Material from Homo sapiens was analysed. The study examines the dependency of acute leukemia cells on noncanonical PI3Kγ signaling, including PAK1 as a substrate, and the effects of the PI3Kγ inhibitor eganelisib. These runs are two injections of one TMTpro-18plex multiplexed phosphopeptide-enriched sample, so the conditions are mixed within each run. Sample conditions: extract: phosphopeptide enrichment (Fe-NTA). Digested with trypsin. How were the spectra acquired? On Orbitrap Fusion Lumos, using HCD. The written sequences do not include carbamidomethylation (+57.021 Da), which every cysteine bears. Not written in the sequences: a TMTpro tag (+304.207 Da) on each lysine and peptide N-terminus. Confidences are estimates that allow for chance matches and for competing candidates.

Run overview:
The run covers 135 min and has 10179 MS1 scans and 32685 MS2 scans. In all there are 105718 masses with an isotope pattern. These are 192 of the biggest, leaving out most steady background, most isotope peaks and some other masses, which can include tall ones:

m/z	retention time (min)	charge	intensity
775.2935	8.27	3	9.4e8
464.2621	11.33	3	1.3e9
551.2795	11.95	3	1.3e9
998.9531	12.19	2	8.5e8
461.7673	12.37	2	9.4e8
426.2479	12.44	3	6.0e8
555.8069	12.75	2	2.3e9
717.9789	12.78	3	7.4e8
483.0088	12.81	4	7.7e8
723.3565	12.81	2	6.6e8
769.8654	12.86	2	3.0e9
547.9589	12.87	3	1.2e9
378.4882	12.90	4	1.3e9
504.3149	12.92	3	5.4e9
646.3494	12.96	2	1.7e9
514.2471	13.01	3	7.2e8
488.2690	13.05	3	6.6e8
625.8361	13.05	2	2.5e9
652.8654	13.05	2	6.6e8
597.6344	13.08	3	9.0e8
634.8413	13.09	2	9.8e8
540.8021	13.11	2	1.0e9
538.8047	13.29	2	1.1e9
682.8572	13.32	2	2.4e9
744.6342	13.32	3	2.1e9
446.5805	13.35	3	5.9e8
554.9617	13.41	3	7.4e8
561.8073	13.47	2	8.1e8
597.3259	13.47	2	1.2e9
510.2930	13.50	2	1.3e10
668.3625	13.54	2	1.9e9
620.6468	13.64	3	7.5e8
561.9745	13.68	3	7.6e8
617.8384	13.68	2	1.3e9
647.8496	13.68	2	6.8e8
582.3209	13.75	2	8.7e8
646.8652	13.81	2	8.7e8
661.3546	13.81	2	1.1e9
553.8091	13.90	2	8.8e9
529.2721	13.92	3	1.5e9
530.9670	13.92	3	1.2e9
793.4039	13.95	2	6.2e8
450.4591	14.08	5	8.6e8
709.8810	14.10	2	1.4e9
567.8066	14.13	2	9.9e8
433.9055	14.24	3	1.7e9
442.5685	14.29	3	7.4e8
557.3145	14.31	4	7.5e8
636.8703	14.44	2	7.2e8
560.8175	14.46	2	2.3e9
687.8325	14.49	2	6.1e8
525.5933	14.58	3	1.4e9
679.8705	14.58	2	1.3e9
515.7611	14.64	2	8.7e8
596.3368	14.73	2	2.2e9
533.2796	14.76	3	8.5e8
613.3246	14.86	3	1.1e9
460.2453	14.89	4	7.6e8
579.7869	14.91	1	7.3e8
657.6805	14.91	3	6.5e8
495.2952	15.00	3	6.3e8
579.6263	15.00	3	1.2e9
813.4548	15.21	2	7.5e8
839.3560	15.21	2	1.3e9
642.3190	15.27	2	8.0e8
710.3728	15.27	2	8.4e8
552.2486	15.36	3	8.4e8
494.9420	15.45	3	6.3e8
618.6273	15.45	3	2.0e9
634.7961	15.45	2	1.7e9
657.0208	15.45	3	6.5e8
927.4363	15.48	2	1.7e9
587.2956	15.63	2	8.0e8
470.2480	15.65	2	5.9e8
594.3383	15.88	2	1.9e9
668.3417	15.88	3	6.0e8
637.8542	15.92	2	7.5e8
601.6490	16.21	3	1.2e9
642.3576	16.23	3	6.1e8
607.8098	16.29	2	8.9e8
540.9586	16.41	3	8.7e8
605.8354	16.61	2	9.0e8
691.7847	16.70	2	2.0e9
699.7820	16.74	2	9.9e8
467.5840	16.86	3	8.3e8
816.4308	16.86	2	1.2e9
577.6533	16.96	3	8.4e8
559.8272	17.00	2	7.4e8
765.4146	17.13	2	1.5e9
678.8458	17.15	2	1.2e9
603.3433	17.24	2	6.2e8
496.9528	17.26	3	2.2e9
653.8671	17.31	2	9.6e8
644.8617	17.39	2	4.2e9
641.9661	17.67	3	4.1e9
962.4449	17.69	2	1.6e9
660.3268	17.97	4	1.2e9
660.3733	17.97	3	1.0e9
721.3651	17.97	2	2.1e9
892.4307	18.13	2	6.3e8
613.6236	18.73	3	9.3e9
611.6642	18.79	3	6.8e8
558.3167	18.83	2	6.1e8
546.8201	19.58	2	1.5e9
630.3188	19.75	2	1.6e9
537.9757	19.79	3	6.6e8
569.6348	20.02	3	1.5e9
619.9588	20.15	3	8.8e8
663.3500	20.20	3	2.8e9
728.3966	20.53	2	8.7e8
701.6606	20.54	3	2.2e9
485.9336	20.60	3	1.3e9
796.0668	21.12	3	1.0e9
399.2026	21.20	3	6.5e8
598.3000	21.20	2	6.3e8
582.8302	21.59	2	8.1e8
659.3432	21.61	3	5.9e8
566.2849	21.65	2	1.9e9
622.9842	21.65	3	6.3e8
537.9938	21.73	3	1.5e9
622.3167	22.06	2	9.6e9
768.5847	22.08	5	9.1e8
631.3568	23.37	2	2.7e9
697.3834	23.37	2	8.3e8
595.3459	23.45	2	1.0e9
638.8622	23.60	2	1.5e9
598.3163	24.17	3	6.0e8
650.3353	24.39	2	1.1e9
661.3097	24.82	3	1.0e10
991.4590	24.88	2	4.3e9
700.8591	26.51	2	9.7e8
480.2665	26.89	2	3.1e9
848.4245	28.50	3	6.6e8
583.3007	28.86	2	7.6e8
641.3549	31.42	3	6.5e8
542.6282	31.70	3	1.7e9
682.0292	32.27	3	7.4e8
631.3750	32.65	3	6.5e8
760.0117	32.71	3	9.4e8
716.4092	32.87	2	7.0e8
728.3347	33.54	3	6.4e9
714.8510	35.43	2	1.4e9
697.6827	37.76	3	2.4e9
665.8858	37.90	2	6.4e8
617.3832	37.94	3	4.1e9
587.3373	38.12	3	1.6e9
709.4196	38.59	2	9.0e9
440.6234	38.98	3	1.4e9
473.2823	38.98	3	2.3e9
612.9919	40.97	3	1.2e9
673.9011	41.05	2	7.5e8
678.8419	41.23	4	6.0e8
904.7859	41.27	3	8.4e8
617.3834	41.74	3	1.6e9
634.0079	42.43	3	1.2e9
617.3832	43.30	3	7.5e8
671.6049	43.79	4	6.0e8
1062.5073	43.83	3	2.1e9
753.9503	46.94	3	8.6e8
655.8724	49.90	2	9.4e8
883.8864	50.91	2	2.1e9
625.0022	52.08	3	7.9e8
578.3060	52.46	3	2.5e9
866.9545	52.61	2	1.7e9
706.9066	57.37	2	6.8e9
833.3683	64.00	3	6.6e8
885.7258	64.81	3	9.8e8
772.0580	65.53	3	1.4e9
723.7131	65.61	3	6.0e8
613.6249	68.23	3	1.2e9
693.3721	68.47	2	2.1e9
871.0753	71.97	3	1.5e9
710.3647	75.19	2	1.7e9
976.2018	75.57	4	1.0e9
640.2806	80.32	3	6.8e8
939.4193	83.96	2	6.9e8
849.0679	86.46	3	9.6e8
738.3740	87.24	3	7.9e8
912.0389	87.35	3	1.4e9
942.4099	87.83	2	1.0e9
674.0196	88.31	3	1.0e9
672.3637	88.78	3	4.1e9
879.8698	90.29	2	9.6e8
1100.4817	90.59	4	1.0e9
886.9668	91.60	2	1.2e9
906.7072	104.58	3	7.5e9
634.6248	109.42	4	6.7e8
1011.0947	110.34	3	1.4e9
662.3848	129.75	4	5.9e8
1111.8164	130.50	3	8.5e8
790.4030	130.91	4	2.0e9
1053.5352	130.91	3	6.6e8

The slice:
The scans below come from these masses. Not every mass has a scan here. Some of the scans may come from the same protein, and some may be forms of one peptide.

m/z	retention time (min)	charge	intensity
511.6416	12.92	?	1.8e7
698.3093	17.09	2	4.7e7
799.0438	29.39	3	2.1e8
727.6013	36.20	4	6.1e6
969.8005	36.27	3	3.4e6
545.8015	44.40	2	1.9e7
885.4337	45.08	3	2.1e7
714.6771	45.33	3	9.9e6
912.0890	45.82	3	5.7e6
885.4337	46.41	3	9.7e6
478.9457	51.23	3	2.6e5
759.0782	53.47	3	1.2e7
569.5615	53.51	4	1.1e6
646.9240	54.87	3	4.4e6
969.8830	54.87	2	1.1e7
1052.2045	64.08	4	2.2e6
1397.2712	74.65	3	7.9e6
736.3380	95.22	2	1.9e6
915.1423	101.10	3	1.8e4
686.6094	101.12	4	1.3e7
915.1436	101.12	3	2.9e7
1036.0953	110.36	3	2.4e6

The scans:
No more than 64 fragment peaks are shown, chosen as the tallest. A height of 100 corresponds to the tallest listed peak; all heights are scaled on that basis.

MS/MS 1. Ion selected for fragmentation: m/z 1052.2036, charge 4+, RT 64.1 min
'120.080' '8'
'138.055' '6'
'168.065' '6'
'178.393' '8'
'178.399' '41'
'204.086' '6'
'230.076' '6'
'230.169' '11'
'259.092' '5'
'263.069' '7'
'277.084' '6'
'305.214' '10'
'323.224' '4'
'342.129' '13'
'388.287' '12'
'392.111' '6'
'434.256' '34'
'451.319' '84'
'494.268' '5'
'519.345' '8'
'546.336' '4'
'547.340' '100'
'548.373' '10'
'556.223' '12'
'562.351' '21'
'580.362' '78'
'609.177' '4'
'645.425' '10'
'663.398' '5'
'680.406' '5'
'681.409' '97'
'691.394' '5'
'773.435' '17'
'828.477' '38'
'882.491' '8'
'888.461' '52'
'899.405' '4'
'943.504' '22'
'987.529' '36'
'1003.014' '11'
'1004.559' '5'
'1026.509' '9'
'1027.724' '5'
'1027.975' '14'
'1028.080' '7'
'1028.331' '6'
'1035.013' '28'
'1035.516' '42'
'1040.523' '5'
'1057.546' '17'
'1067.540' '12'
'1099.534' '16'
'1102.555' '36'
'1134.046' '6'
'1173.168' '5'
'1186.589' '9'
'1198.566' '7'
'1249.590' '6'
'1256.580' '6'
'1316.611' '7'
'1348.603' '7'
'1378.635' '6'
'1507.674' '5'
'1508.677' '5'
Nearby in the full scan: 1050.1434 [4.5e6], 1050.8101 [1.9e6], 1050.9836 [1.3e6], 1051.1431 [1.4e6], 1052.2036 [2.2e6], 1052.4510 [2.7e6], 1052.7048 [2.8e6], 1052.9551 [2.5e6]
Putative IDs:
  EIPEDVDM(ox)EEEKES(ph)EDS(ph)DEENDFTEK (prob. 99%)
Protein: WD repeat-containing protein 75 (WDR75, Q8IWA0)
Peak assignments: F immonium = 120.080; int. ND = 230.076; int. EE = 259.092; int. DM(ox) = 263.069; int. M(ox)E = 277.084; cleaved tag = 305.214; int. PED = 342.129; int. DM(ox)E = 392.111; b1+ = 434.256; y1+ = 451.319; a2+ = 519.345; b2+ = 547.340; int. PEDVD = 556.223; y2-H2O+ = 562.351; y2+ = 580.362; y3-H2O+ = 663.398; y3+ = 681.409; int. EEK = 691.394; b4+ = 773.435; y4+ = 828.477; b5+ = 888.461; y5+ = 943.504; b6+ = 987.529; b12-NH3++ = 1026.509; b12++ = 1035.013; b12++ iso1 = 1035.516; y6-NH3+ = 1040.523; y6+ = 1057.546; b13++ = 1099.534; b7+ = 1102.555; b14-H3PO4++ = 1134.046; y7+ = 1186.589; b15-H3PO4++ = 1198.566; b8+ = 1249.590; b9+ = 1378.635; b10+ = 1507.674; b10+ iso1 = 1508.677

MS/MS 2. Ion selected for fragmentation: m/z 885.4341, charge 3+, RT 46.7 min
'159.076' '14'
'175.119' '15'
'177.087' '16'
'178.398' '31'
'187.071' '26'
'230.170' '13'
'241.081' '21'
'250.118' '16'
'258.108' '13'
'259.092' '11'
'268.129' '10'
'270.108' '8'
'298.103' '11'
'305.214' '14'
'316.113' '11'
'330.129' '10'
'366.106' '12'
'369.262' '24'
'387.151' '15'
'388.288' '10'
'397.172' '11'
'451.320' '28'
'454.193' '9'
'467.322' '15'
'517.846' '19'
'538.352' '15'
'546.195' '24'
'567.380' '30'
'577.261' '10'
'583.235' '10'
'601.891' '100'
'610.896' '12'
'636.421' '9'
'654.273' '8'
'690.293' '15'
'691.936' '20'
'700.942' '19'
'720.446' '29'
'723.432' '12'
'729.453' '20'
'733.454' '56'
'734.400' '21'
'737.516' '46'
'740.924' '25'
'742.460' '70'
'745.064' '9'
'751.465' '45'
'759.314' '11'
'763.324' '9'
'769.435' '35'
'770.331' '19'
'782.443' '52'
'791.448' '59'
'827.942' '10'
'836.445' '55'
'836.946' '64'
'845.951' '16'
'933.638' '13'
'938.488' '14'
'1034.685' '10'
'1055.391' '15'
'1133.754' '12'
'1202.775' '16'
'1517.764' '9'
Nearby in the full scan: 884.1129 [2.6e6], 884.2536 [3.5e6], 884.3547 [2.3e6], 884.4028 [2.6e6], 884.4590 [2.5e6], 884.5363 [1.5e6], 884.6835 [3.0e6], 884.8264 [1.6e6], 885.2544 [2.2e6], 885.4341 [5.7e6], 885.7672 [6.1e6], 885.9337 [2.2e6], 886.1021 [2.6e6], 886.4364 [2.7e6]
Putative IDs:
  KPVTVS(ph)PTTPTS(ph)PTEGEAS (prob. 85%)
  KPVTVS(ph)PTT(ph)PTSPTEGEAS (prob. 5%)
The site of the modification is ambiguous.
Protein: Cytoplasmic dynein 1 light intermediate chain 1 (DYNC1LI1, Q9Y6G9)
Peak assignments, taking the likeliest candidate: y2-H2O+ = 159.076; y2+ = 177.087; int. GEA = 258.108; int. EGE-H2O = 298.103; cleaved tag = 305.214; int. EGE = 316.113; int. S(ph)PT = 366.106; b1++ = 369.262; int. EGEA = 387.151; b3++ = 467.322; b4++ = 517.846; b5++ = 567.380; b6-H3PO4++ = 601.891; y7+ = 690.293; b8-H3PO4++ = 700.942; b1+ = 737.516; b8-H2O++ = 740.924; b9-H3PO4++ = 751.465; y8-H3PO4+ = 759.314; b9-H2O++ = 791.448; b3+ = 933.638; b4+ = 1034.685; y10+ = 1055.391; b5+ = 1133.754; b6-H3PO4+ = 1202.775

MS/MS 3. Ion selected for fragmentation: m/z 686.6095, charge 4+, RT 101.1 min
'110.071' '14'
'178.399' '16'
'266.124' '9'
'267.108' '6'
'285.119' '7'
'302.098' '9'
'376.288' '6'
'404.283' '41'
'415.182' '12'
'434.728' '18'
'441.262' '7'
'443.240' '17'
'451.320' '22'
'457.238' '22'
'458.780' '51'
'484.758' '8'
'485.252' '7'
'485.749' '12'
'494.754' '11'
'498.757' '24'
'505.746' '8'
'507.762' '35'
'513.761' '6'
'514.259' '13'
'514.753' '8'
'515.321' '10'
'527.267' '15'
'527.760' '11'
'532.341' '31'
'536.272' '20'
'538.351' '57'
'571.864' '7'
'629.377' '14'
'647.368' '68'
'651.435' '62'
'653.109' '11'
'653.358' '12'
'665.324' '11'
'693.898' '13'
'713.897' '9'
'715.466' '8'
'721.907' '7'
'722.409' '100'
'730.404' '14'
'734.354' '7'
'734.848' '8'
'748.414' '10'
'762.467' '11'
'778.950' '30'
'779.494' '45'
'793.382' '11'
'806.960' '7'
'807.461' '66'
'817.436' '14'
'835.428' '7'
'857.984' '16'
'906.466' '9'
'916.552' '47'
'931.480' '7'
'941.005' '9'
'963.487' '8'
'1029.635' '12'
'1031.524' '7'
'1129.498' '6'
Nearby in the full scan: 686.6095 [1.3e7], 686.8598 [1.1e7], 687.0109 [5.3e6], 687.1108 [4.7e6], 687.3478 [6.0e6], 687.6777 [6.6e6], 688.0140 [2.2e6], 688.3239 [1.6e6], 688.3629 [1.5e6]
Putative IDs:
  VQDTS(ph)NTGLGEDIIHQLSK (prob. 95%)
Protein: WD repeat-containing protein 75 (WDR75, Q8IWA0)
Peak assignments: H immonium = 110.071; int. HQ = 266.124; int. GED = 302.098; a1+ = 376.288; b1+ = 404.283; int. LGED = 415.182; y1+ = 451.320; y5++ = 458.780; y6++ = 515.321; b2+ = 532.341; y2+ = 538.351; y7++ = 571.864; y8++ = 629.377; b3+ = 647.368; y3+ = 651.435; y9++ = 693.898; y10-NH3++ = 713.897; y10++ = 722.409; b4-H2O+ = 730.404; b4+ = 748.414; y4-NH3+ = 762.467; y11++ = 778.950; y4+ = 779.494; y12++ = 807.461; b5-H3PO4+ = 817.436; y13++ = 857.984; y5+ = 916.552; b6-H3PO4+ = 931.480; y6+ = 1029.635

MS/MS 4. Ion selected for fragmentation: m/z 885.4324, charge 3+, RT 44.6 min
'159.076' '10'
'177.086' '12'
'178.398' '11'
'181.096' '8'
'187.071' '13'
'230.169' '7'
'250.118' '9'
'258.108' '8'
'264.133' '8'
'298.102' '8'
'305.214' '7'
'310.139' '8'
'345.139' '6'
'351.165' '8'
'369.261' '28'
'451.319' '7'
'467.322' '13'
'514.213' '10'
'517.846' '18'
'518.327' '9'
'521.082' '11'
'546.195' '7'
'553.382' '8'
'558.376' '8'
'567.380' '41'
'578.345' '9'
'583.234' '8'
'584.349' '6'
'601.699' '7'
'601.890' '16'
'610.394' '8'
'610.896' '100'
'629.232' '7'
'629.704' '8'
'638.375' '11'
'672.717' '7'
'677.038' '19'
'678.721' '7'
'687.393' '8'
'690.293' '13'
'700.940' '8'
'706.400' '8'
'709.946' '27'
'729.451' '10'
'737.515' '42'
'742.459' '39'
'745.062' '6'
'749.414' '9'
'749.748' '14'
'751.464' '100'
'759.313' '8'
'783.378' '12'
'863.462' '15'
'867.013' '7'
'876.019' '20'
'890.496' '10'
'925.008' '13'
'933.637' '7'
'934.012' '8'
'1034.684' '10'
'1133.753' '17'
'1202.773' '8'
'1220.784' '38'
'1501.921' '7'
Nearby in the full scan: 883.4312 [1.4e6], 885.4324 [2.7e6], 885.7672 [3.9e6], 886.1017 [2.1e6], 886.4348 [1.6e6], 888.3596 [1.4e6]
The same precursor as scan 2, but 2 min earlier. A modification may sit on another residue here, which would move the fragments between the two sites. Recurring here: that scan's b3+, b3++, b4+, b4++, b5+, b5++, y2+ and y7+.
Putative IDs:
  KPVTVSPTT(ph)PTS(ph)PTEGEAS (prob. 70%)
  KPVTVSPTT(ph)PT(ph)SPTEGEAS (prob. 20%)
  KPVTVSPT(ph)TPTS(ph)PTEGEAS (prob. 5%)
The site of the modification is ambiguous.
Protein: Cytoplasmic dynein 1 light intermediate chain 1 (DYNC1LI1, Q9Y6G9)
Peak assignments, taking the likeliest candidate: y2-H2O+ = 159.076; y2+ = 177.086; int. EG = 187.071; int. GEA = 258.108; cleaved tag = 305.214; y4-H2O+ = 345.139; b1++ = 369.261; b3++ = 467.322; int. PTEGE = 514.213; b4++ = 517.846; b5-H2O++ = 558.376; b5++ = 567.380; b6-H2O++ = 601.890; b6++ = 610.896; y7+ = 690.293; b8-H2O++ = 700.940; b8++ = 709.946; b1+ = 737.515; b9-H3PO4++ = 751.464; y8-H3PO4+ = 759.313; b11-H2O++ = 890.496; b3+ = 933.637; b12-H3PO4++ = 934.012; b4+ = 1034.684; b5+ = 1133.753; b6-H2O+ = 1202.773; b6+ = 1220.784; b9-H3PO4+ = 1501.921

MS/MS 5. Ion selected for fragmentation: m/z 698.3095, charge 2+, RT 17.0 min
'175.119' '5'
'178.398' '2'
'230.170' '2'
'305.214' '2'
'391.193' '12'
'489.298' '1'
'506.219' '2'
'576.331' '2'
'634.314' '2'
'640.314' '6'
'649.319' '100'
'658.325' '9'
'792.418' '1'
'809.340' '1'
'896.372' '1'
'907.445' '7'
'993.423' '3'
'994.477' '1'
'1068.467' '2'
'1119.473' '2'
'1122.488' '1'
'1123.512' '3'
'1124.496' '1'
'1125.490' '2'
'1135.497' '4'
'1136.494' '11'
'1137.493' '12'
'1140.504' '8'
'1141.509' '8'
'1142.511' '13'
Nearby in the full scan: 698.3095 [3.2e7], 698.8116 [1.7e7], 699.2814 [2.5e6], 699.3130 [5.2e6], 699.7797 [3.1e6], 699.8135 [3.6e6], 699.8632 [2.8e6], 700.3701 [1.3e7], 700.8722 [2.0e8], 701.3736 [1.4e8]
Putative IDs:
  PSSFS(ph)DSER (prob. 95%)
Protein: LEM domain-containing protein 2 (LEMD2, Q8NC56)
Peak assignments: y1+ = 175.119; cleaved tag = 305.214; y3+ = 391.193; b2+ = 489.298; y4+ = 506.219; b3+ = 576.331; precursor-H3PO4++ = 649.319; b5-H3PO4+ = 792.418; y7-H3PO4+ = 809.340; y8-H3PO4+ = 896.372; b6-H3PO4+ = 907.445; b7-H3PO4+ = 994.477; b8-H3PO4+ = 1123.512

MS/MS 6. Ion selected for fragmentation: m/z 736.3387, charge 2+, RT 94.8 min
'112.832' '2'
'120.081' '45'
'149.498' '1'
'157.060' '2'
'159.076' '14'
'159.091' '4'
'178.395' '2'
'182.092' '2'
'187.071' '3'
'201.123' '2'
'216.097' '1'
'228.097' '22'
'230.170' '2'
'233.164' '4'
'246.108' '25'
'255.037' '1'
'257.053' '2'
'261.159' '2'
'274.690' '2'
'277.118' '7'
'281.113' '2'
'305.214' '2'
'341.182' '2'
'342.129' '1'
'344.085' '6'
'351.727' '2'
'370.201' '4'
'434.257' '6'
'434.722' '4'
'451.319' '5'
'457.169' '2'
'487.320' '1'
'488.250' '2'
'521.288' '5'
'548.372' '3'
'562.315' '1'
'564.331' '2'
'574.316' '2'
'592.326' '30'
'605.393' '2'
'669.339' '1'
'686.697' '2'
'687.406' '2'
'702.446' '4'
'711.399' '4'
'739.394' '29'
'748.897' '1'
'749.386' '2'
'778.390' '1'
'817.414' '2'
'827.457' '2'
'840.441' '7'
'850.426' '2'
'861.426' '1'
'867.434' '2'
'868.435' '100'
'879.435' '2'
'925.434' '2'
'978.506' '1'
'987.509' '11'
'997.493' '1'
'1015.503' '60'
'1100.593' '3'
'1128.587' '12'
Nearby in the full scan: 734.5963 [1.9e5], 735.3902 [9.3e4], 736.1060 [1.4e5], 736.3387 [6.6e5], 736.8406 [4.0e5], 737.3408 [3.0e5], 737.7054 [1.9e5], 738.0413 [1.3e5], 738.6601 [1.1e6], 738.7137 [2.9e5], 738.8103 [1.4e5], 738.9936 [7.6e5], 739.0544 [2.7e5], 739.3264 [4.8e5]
Putative IDs:
  ESAFEFLSS(ph)A (prob. 95%)
Protein: Malate dehydrogenase, cytoplasmic (MDH1, P40925)
Peak assignments: F immonium = 120.081; y2-H3PO4+ = 159.076; int. LS = 201.123; int. FL-CO = 233.164; y3-H3PO4+ = 246.108; int. SS(ph) = 255.037; y2+ = 257.053; int. FL = 261.159; int. FE = 277.118; cleaved tag = 305.214; y3+ = 344.085; b1+ = 434.257; y4+ = 457.169; b2+ = 521.288; a3+ = 564.331; b3-H2O+ = 574.316; b3+ = 592.326; a4+ = 711.399; b4+ = 739.394; a5+ = 840.441; b5-H2O+ = 850.426; b5+ = 868.435; a6+ = 987.509; b6-H2O+ = 997.493; b6+ = 1015.503; a7+ = 1100.593; b7+ = 1128.587

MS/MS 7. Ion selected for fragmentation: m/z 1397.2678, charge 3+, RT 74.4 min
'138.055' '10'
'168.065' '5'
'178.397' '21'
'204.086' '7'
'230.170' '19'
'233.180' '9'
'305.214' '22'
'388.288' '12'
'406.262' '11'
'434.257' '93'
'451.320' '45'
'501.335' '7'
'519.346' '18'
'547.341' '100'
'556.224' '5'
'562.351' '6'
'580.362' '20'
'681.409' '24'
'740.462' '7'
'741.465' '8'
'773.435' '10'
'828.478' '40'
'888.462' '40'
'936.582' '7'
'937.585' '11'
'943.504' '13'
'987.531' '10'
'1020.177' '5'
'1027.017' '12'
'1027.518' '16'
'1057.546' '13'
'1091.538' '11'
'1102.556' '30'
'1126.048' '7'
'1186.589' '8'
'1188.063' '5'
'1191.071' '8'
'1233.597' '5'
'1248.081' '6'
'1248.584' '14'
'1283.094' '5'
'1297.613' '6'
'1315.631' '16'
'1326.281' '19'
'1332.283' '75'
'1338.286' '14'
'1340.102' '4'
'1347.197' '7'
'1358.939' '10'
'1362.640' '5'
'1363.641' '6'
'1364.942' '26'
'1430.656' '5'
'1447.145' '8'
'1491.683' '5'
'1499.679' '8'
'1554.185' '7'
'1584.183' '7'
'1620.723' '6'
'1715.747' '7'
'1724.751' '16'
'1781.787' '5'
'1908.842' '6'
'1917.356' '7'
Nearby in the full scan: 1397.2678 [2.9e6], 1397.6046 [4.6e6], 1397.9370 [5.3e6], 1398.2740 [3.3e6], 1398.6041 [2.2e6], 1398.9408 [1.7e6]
Against scan 1, the neutral mass is about 16.00 Da lighter. Recurring here: scan 1's b7+, y1+, y2+, y3+, y4+, y5+, y6+ and y7+. Shifted by that mass, divided by the ion's charge: scan 1's b8+ to 1233.597, b9+ to 1362.640, b10+ to 1491.683, b12++ to 1027.017, b13++ to 1091.538.
Putative IDs:
  EIPEDVDMEEEKES(ph)EDS(ph)DEENDFTEK (prob. 99%)
Protein: WD repeat-containing protein 75 (WDR75, Q8IWA0)
Peak assignments: cleaved tag = 305.214; a1+ = 406.262; b1+ = 434.257; y1+ = 451.320; a2+ = 519.346; b2+ = 547.341; int. PEDVD = 556.224; y2-H2O+ = 562.351; y2+ = 580.362; y3+ = 681.409; b4+ = 773.435; y4+ = 828.478; b5+ = 888.462; y5+ = 943.504; b6+ = 987.531; b12++ = 1027.017; b12++ iso1 = 1027.518; y6+ = 1057.546; b13++ = 1091.538; b7+ = 1102.556; b14-H3PO4++ = 1126.048; y7+ = 1186.589; b8+ = 1233.597; b16-H3PO4++ = 1248.081; b16-H3PO4++ iso1 = 1248.584; y8-H2O+ = 1297.613; y8+ = 1315.631; b9+ = 1362.640; b9+ iso1 = 1363.641; y9+ = 1430.656; b10+ = 1491.683; y10-H3PO4+ = 1499.679; b11+ = 1620.723

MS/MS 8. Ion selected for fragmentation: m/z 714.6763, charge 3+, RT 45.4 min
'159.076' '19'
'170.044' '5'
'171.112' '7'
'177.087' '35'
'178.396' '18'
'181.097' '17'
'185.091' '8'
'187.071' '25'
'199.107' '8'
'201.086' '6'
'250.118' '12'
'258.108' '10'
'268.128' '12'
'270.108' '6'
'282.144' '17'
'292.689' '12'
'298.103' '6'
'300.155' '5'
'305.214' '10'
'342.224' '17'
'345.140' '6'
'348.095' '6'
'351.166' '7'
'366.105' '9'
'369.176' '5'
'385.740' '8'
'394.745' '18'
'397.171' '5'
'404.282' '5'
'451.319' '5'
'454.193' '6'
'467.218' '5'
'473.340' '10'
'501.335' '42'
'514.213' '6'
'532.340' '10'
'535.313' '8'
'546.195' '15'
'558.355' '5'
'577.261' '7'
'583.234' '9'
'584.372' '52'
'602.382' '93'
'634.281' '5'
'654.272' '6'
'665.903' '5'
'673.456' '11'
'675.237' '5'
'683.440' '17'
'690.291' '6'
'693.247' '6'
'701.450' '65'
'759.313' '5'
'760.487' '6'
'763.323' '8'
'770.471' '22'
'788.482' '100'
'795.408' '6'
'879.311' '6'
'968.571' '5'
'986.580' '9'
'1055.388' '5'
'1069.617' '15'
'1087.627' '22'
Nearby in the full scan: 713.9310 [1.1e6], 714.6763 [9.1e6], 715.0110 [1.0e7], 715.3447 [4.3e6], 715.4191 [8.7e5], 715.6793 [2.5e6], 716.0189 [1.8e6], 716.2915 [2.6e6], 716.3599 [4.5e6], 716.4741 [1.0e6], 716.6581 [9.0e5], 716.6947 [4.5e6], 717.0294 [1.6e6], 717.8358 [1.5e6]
Against scan 2, the neutral mass is about 512.27 Da lighter. Recurring here: that scan's y2+, y7+ and y10+.
Putative IDs:
  PVTVSPTTPTS(ph)PTEGEAS (prob. 85%)
  PVTVSPTTPT(ph)SPTEGEAS (prob. 5%)
The site of the modification is ambiguous.
Protein: Cytoplasmic dynein 1 light intermediate chain 1 (DYNC1LI1, Q9Y6G9)
Peak assignments, taking the likeliest candidate: y2-H2O+ = 159.076; int. PT-CO = 171.112; y2+ = 177.087; int. PT-H2O = 181.097; int. SP = 185.091; int. EG = 187.071; int. PT = 199.107; int. EA = 201.086; int. GEA = 258.108; int. PTT-H2O = 282.144; int. PTT = 300.155; cleaved tag = 305.214; y4-H2O+ = 345.140; int. PTS(ph)-H2O = 348.095; int. PTS(ph) = 366.105; a2+ = 473.340; b2+ = 501.335; int. PTEGE = 514.213; b3-H2O+ = 584.372; b3+ = 602.382; a4+ = 673.456; b4-H2O+ = 683.440; y7+ = 690.291; int. PTS(ph)PTE = 693.247; b4+ = 701.450; y8-H3PO4+ = 759.313; a5+ = 760.487; b5-H2O+ = 770.471; b5+ = 788.482; b7-H2O+ = 968.571; b7+ = 986.580; y10+ = 1055.388; b8-H2O+ = 1069.617; b8+ = 1087.627

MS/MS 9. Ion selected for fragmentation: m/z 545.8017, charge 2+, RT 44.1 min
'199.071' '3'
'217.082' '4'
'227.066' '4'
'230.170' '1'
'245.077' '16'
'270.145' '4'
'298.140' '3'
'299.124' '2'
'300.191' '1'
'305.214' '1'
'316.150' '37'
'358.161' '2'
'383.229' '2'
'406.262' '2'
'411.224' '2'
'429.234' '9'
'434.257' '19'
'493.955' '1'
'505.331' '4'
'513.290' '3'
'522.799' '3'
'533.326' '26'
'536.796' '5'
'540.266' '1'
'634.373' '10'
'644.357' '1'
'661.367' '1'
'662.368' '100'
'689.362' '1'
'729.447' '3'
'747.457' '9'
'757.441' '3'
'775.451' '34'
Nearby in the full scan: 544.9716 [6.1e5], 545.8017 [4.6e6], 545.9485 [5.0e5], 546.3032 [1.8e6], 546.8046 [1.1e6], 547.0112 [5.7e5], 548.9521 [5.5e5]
Putative IDs:
  EVELVS(-h2o)E (prob. 85%)
  EVELVSE(-h2o) (prob. 5%)
The site of the modification is ambiguous.
Protein: H/ACA ribonucleoprotein complex subunit DKC1 (DKC1, O60832)
Peak assignments, taking the likeliest candidate: y2-H2O+ = 199.071; y2+ = 217.082; y3-H2O+ = 298.140; cleaved tag = 305.214; y3+ = 316.150; a1+ = 406.262; y4-H2O+ = 411.224; y4+ = 429.234; b1+ = 434.257; a2+ = 505.331; b2+ = 533.326; precursor-H2O++ = 536.796; y5-H2O+ = 540.266; a3+ = 634.373; b3-H2O+ = 644.357; b3+ = 662.368; a4+ = 747.457; b4-H2O+ = 757.441; b4+ = 775.451

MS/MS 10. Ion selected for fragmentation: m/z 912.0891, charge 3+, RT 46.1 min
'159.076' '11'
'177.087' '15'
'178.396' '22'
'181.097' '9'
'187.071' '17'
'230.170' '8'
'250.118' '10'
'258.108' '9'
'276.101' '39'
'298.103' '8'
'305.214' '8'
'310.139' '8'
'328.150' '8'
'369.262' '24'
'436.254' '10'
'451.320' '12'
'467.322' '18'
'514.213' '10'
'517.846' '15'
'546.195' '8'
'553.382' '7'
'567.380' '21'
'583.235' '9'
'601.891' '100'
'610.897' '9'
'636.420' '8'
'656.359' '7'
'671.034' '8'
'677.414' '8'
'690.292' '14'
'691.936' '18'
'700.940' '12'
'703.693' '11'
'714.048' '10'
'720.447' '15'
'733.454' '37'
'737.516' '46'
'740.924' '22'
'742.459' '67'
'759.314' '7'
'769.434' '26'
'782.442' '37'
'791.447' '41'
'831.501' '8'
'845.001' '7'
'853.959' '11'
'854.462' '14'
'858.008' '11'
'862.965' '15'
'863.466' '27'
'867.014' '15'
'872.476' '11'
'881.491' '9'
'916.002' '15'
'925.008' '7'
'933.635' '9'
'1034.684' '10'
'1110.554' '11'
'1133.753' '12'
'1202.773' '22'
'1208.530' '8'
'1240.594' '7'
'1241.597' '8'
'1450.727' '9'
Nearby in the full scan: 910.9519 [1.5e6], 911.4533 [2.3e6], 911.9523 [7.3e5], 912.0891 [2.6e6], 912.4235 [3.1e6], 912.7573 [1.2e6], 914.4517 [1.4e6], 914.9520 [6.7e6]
Compared with scan 2, this peptide measures about 79.97 Da heavier. Shared peaks include that scan's b3+, b3++, b4+, b4++, b5+, b5++, y2+ and y7+.
Putative IDs:
  KPVTVS(ph)PTT(ph)PTS(ph)PTEGEAS (prob. 75%)
  KPVTVS(ph)PT(ph)TPTS(ph)PTEGEAS (prob. 20%)
The site of the modification is ambiguous.
Protein: Cytoplasmic dynein 1 light intermediate chain 1 (DYNC1LI1, Q9Y6G9)
Peak assignments, taking the likeliest candidate: y2-H2O+ = 159.076; y2+ = 177.087; int. GEA = 258.108; cleaved tag = 305.214; int. PTE-H2O = 310.139; int. PTE = 328.150; b1++ = 369.262; b3++ = 467.322; int. PTEGE = 514.213; b4++ = 517.846; b5++ = 567.380; b6-H3PO4++ = 601.891; y7+ = 690.292; b8-H3PO4++ = 700.940; b1+ = 737.516; b8-H2O++ = 740.924; y8-H3PO4+ = 759.314; b9-H3PO4++ = 791.447; b3+ = 933.635; b4+ = 1034.684; b5+ = 1133.753; b6-H3PO4+ = 1202.773

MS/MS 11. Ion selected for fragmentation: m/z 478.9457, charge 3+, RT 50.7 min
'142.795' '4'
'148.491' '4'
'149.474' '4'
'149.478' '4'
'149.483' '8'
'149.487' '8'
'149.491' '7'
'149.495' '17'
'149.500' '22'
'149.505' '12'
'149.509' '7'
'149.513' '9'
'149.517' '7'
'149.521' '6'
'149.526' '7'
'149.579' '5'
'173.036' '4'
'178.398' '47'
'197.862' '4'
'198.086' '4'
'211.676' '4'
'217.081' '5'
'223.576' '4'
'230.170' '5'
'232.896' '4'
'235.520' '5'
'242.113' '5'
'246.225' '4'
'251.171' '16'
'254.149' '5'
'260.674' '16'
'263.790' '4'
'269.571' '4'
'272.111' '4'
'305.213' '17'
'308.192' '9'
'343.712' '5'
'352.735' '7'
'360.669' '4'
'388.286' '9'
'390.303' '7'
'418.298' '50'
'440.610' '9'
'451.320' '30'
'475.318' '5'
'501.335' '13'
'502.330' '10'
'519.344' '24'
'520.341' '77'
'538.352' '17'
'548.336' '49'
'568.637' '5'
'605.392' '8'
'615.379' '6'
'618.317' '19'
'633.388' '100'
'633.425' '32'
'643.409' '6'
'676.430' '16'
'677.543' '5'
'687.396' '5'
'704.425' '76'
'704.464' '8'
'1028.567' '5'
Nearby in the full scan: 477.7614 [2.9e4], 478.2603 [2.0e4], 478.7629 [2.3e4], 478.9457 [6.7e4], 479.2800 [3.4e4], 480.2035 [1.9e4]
Putative IDs:
  LTNALS(ph)K (prob. 95%)
Protein: Dystrobrevin alpha (DTNA, Q9Y4J8)
Peak assignments: y2-H3PO4++ = 260.674; cleaved tag = 305.213; y4-H3PO4++ = 352.735; a1+ = 390.303; b1+ = 418.298; y1+ = 451.320; b2-H2O+ = 501.335; b2+ = 519.344; y2-H3PO4+ = 520.341; a3+ = 605.392; b3-H2O+ = 615.379; y2+ = 618.317; b3+ = 633.388; y3-H3PO4+ = 633.425; a4+ = 676.430; b4-NH3+ = 687.396; b4+ = 704.425; y4-H3PO4+ = 704.464

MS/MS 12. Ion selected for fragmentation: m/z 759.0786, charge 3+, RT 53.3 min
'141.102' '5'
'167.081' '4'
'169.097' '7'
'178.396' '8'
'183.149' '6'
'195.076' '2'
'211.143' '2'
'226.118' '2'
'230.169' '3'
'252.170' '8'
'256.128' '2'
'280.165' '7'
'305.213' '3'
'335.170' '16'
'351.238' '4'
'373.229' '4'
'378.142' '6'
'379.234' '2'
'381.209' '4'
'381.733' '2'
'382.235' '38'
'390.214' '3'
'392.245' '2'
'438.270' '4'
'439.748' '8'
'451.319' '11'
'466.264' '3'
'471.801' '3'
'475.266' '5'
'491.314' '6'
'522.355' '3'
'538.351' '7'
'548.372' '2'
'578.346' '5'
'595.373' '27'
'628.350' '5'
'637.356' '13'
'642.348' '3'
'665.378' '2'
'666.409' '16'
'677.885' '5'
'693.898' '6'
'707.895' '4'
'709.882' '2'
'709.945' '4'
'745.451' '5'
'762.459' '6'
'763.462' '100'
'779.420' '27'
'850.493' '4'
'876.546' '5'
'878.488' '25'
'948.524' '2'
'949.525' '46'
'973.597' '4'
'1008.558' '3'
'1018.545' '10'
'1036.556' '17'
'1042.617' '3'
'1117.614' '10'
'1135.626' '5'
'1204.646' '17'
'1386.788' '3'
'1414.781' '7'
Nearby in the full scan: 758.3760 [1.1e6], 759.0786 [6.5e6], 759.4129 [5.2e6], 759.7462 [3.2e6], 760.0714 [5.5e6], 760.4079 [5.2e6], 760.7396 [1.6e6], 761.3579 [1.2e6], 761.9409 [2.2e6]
Putative IDs:
  SVSSNVASVS(ph)PIPAGSK (prob. 99%)
Protein: Cytoplasmic dynein 1 light intermediate chain 1 (DYNC1LI1, Q9Y6G9)
Peak assignments: int. PA-CO = 141.102; int. PA = 169.097; int. PI-CO = 183.149; int. PI = 211.143; int. PAG = 226.118; cleaved tag = 305.213; y5-H2O++ = 373.229; int. S(ph)PI = 378.142; int. PIPA = 379.234; y5++ = 382.235; b1+ = 392.245; y1+ = 451.319; b2+ = 491.314; y2+ = 538.351; b3+ = 578.346; y3+ = 595.373; b4+ = 665.378; y4+ = 666.409; y5-H2O+ = 745.451; y5+ = 763.462; b5+ = 779.420; a6+ = 850.493; y6+ = 876.546; b6+ = 878.488; b7+ = 949.525; y7+ = 973.597; a8+ = 1008.558; b8-H2O+ = 1018.545; b8+ = 1036.556; y8-H3PO4+ = 1042.617; b9-H2O+ = 1117.614; b9+ = 1135.626; b10-H3PO4+ = 1204.646; b12-H3PO4+ = 1414.781

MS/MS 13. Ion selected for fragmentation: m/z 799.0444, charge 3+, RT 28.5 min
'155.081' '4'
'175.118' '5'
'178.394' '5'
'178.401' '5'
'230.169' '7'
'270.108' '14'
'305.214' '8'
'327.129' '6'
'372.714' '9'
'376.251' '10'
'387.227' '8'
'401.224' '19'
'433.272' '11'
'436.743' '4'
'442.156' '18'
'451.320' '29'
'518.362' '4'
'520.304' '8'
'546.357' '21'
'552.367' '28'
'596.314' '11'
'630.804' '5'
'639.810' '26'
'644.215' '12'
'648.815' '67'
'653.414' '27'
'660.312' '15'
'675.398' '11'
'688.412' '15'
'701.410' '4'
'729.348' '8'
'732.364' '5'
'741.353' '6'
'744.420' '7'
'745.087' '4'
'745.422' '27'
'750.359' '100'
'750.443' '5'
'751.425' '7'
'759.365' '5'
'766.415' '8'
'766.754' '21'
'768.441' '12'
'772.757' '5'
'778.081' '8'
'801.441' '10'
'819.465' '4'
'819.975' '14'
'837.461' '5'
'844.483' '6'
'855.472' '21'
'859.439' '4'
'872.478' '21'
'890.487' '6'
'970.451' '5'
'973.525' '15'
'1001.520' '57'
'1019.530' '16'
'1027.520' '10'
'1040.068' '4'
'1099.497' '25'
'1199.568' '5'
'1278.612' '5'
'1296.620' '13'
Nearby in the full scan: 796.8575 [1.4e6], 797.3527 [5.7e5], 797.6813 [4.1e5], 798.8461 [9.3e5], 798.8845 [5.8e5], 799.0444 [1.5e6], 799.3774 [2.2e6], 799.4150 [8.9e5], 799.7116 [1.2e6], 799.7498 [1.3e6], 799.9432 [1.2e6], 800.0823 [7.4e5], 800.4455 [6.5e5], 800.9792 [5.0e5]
Putative IDs:
  AGLES(ph)GAEPGDGDSDTTK (prob. 99%)
Protein: H/ACA ribonucleoprotein complex subunit DKC1 (DKC1, O60832)
Peak assignments: int. PG = 155.081; int. PGD = 270.108; cleaved tag = 305.214; int. PGDG = 327.129; b1+ = 376.251; b2+ = 433.272; int. PGDGD = 442.156; y1+ = 451.320; a3+ = 518.362; b3+ = 546.357; y2+ = 552.367; y10-H2O++ = 639.810; y10++ = 648.815; y3+ = 653.414; b4+ = 675.398; b5-H3PO4+ = 744.420; y4+ = 768.441; b6-H3PO4+ = 801.441; y5-H2O+ = 837.461; y5+ = 855.472; b7-H3PO4+ = 872.478; b7+ = 970.451; b8-H3PO4+ = 1001.520; y7+ = 1027.520; b8+ = 1099.497; y9+ = 1199.568; y10-H2O+ = 1278.612; y10+ = 1296.620

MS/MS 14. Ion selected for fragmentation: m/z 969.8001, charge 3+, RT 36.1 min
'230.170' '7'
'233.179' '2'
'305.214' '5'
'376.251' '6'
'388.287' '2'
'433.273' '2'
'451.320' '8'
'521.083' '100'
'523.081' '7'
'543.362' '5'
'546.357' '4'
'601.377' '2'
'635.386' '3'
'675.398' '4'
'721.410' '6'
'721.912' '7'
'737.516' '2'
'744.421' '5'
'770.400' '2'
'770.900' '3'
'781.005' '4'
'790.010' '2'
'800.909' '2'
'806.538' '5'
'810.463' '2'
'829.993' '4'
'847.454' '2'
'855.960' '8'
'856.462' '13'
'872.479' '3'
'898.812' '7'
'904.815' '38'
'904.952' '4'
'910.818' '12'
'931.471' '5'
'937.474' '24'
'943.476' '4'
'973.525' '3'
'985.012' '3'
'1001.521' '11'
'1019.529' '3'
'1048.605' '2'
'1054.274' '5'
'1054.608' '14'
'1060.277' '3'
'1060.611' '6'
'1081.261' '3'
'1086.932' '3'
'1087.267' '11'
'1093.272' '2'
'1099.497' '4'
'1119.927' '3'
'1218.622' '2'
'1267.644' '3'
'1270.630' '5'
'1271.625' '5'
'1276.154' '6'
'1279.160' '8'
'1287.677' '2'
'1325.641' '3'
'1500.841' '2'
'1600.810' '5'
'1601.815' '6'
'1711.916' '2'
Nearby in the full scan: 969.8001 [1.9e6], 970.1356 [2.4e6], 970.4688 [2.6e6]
Against scan 13, the neutral mass is about 512.27 Da heavier. Shared peaks include scan 13's b1+, b2+, b3+, b4+, b8+ and y1+. Moved by the same mass, divided by the ion's charge: that scan's y10++ to 904.952 (y11++ here).
Putative IDs:
  AGLES(ph)GAEPGDGDS(ph)DTTKK (prob. 95%)
Protein: H/ACA ribonucleoprotein complex subunit DKC1 (DKC1, O60832)
Peak assignments: cleaved tag = 305.214; b1+ = 376.251; b2+ = 433.273; y1+ = 451.320; y4++ = 543.362; b3+ = 546.357; y6-H3PO4++ = 635.386; b4+ = 675.398; y8-H3PO4++ = 721.410; y8-H3PO4++ iso1 = 721.912; b5-H3PO4+ = 744.421; y8++ = 770.400; y8++ iso1 = 770.900; y11-H3PO4++ = 855.960; y11-H3PO4++ iso1 = 856.462; b7-H3PO4+ = 872.479; y11++ = 904.952; b8-H3PO4+ = 1001.521; b8+ = 1099.497; b11-H3PO4+ = 1270.630; b11-H3PO4+ iso1 = 1271.625

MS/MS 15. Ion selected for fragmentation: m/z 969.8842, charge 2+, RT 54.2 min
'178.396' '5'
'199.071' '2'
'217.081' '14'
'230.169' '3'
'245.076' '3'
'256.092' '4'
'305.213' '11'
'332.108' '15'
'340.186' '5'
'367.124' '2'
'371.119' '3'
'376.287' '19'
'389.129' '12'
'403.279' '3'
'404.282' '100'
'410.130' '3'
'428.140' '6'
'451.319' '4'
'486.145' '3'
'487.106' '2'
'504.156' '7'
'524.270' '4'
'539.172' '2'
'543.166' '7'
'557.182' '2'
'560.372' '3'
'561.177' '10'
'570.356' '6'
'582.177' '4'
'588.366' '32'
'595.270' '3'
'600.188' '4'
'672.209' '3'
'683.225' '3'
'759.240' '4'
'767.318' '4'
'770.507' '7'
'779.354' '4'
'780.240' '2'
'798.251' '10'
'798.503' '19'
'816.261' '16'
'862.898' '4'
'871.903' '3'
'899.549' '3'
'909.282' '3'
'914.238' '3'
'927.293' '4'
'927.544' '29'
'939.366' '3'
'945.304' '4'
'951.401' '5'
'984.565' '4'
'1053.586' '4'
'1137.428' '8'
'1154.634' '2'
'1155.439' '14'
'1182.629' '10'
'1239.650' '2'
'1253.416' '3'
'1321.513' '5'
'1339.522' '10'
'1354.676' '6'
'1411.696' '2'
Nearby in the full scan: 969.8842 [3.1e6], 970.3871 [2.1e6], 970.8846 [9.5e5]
Putative IDs:
  VPSPLEGS(ph)EGDGDT(ph)D (prob. 99%)
Protein: Pseudouridylate synthase 1 homolog (PUS1, Q9Y606)
Peak assignments: y2-H3PO4+ = 217.081; cleaved tag = 305.213; y3-H3PO4+ = 332.108; int. PLE = 340.186; a1+ = 376.287; y4-H3PO4+ = 389.129; b1+ = 404.282; y4+ = 487.106; y5-H3PO4+ = 504.156; int. PSPLE = 524.270; a3+ = 560.372; y6-H3PO4+ = 561.177; b3-H2O+ = 570.356; b3+ = 588.366; a5+ = 770.507; b5+ = 798.503; a6+ = 899.549; y9-H3PO4+ = 914.238; b6+ = 927.544; b7+ = 984.565; b8-H3PO4+ = 1053.586; b9-H3PO4+ = 1182.629; b10-H3PO4+ = 1239.650; y12-H3PO4+ = 1253.416; b11-H3PO4+ = 1354.676; b12-H3PO4+ = 1411.696

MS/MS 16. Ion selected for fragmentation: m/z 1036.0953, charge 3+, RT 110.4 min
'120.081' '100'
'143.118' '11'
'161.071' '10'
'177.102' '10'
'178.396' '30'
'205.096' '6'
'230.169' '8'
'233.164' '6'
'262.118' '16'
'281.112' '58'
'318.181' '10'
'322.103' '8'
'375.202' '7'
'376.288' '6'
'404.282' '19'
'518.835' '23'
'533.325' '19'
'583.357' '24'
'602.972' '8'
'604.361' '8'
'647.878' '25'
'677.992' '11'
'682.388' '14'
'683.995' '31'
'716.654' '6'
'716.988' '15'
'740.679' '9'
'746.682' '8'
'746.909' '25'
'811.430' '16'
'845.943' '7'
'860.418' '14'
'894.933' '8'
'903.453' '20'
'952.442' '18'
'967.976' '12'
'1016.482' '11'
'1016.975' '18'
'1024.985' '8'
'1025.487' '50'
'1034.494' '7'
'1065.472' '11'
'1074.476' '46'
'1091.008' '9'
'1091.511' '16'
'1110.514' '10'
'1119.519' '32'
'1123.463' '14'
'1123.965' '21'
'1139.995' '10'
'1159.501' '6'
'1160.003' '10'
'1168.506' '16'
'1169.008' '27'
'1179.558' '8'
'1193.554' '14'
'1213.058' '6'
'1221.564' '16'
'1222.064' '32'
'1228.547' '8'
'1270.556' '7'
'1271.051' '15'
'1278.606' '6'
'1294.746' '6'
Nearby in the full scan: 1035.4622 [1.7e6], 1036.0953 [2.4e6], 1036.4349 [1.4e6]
Putative IDs: unidentified

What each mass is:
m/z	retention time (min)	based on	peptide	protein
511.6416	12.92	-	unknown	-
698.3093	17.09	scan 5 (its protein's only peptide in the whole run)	PSSFS(ph)DSER	LEMD2 (rests on one peptide)
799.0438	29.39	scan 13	AGLES(ph)GAEPGDGDSDTTK	DKC1
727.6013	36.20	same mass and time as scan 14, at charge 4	AGLES(ph)GAEPGDGDS(ph)DTTKK	DKC1
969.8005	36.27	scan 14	AGLES(ph)GAEPGDGDS(ph)DTTKK	DKC1
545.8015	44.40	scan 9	EVELVS(-h2o)E (site uncertain)	DKC1
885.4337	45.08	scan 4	KPVTVSPTT(ph)PTS(ph)PTEGEAS (site uncertain)	DYNC1LI1
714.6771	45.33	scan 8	PVTVSPTTPTS(ph)PTEGEAS (site uncertain)	DYNC1LI1
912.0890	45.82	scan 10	KPVTVS(ph)PTT(ph)PTS(ph)PTEGEAS (site uncertain)	DYNC1LI1
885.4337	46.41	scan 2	KPVTVS(ph)PTTPTS(ph)PTEGEAS (site uncertain)	DYNC1LI1
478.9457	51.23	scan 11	LTNALS(ph)K	DTNA
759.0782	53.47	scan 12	SVSSNVASVS(ph)PIPAGSK	DYNC1LI1
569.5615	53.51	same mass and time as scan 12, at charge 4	SVSSNVASVS(ph)PIPAGSK	DYNC1LI1
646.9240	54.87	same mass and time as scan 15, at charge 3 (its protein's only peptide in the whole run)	VPSPLEGS(ph)EGDGDT(ph)D	PUS1 (rests on one peptide)
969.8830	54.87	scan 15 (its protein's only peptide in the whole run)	VPSPLEGS(ph)EGDGDT(ph)D	PUS1 (rests on one peptide)
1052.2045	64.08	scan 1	EIPEDVDM(ox)EEEKES(ph)EDS(ph)DEENDFTEK	WDR75
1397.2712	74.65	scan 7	EIPEDVDMEEEKES(ph)EDS(ph)DEENDFTEK	WDR75
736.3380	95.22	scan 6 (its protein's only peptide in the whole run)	ESAFEFLSS(ph)A	MDH1 (rests on one peptide)
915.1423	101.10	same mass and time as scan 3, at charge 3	VQDTS(ph)NTGLGEDIIHQLSK	WDR75
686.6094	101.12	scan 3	VQDTS(ph)NTGLGEDIIHQLSK	WDR75
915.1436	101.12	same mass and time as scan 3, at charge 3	VQDTS(ph)NTGLGEDIIHQLSK	WDR75
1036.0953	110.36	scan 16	unknown	-

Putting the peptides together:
- Scans 1, 3 and 7: 2 peptides of WD repeat-containing protein 75 (WDR75, Q8IWA0). These scans cover residues 766-810 of its 830 residues.
- Scans 2, 4, 8, 10 and 12: 3 peptides of Cytoplasmic dynein 1 light intermediate chain 1 (DYNC1LI1, Q9Y6G9). These scans cover residues 412-428 and 505-523 of its 523 residues.
- Scans 9, 13 and 14: 3 peptides of H/ACA ribonucleoprotein complex subunit DKC1 (DKC1, O60832). These scans cover residues 481-499 and 508-514 of its 514 residues.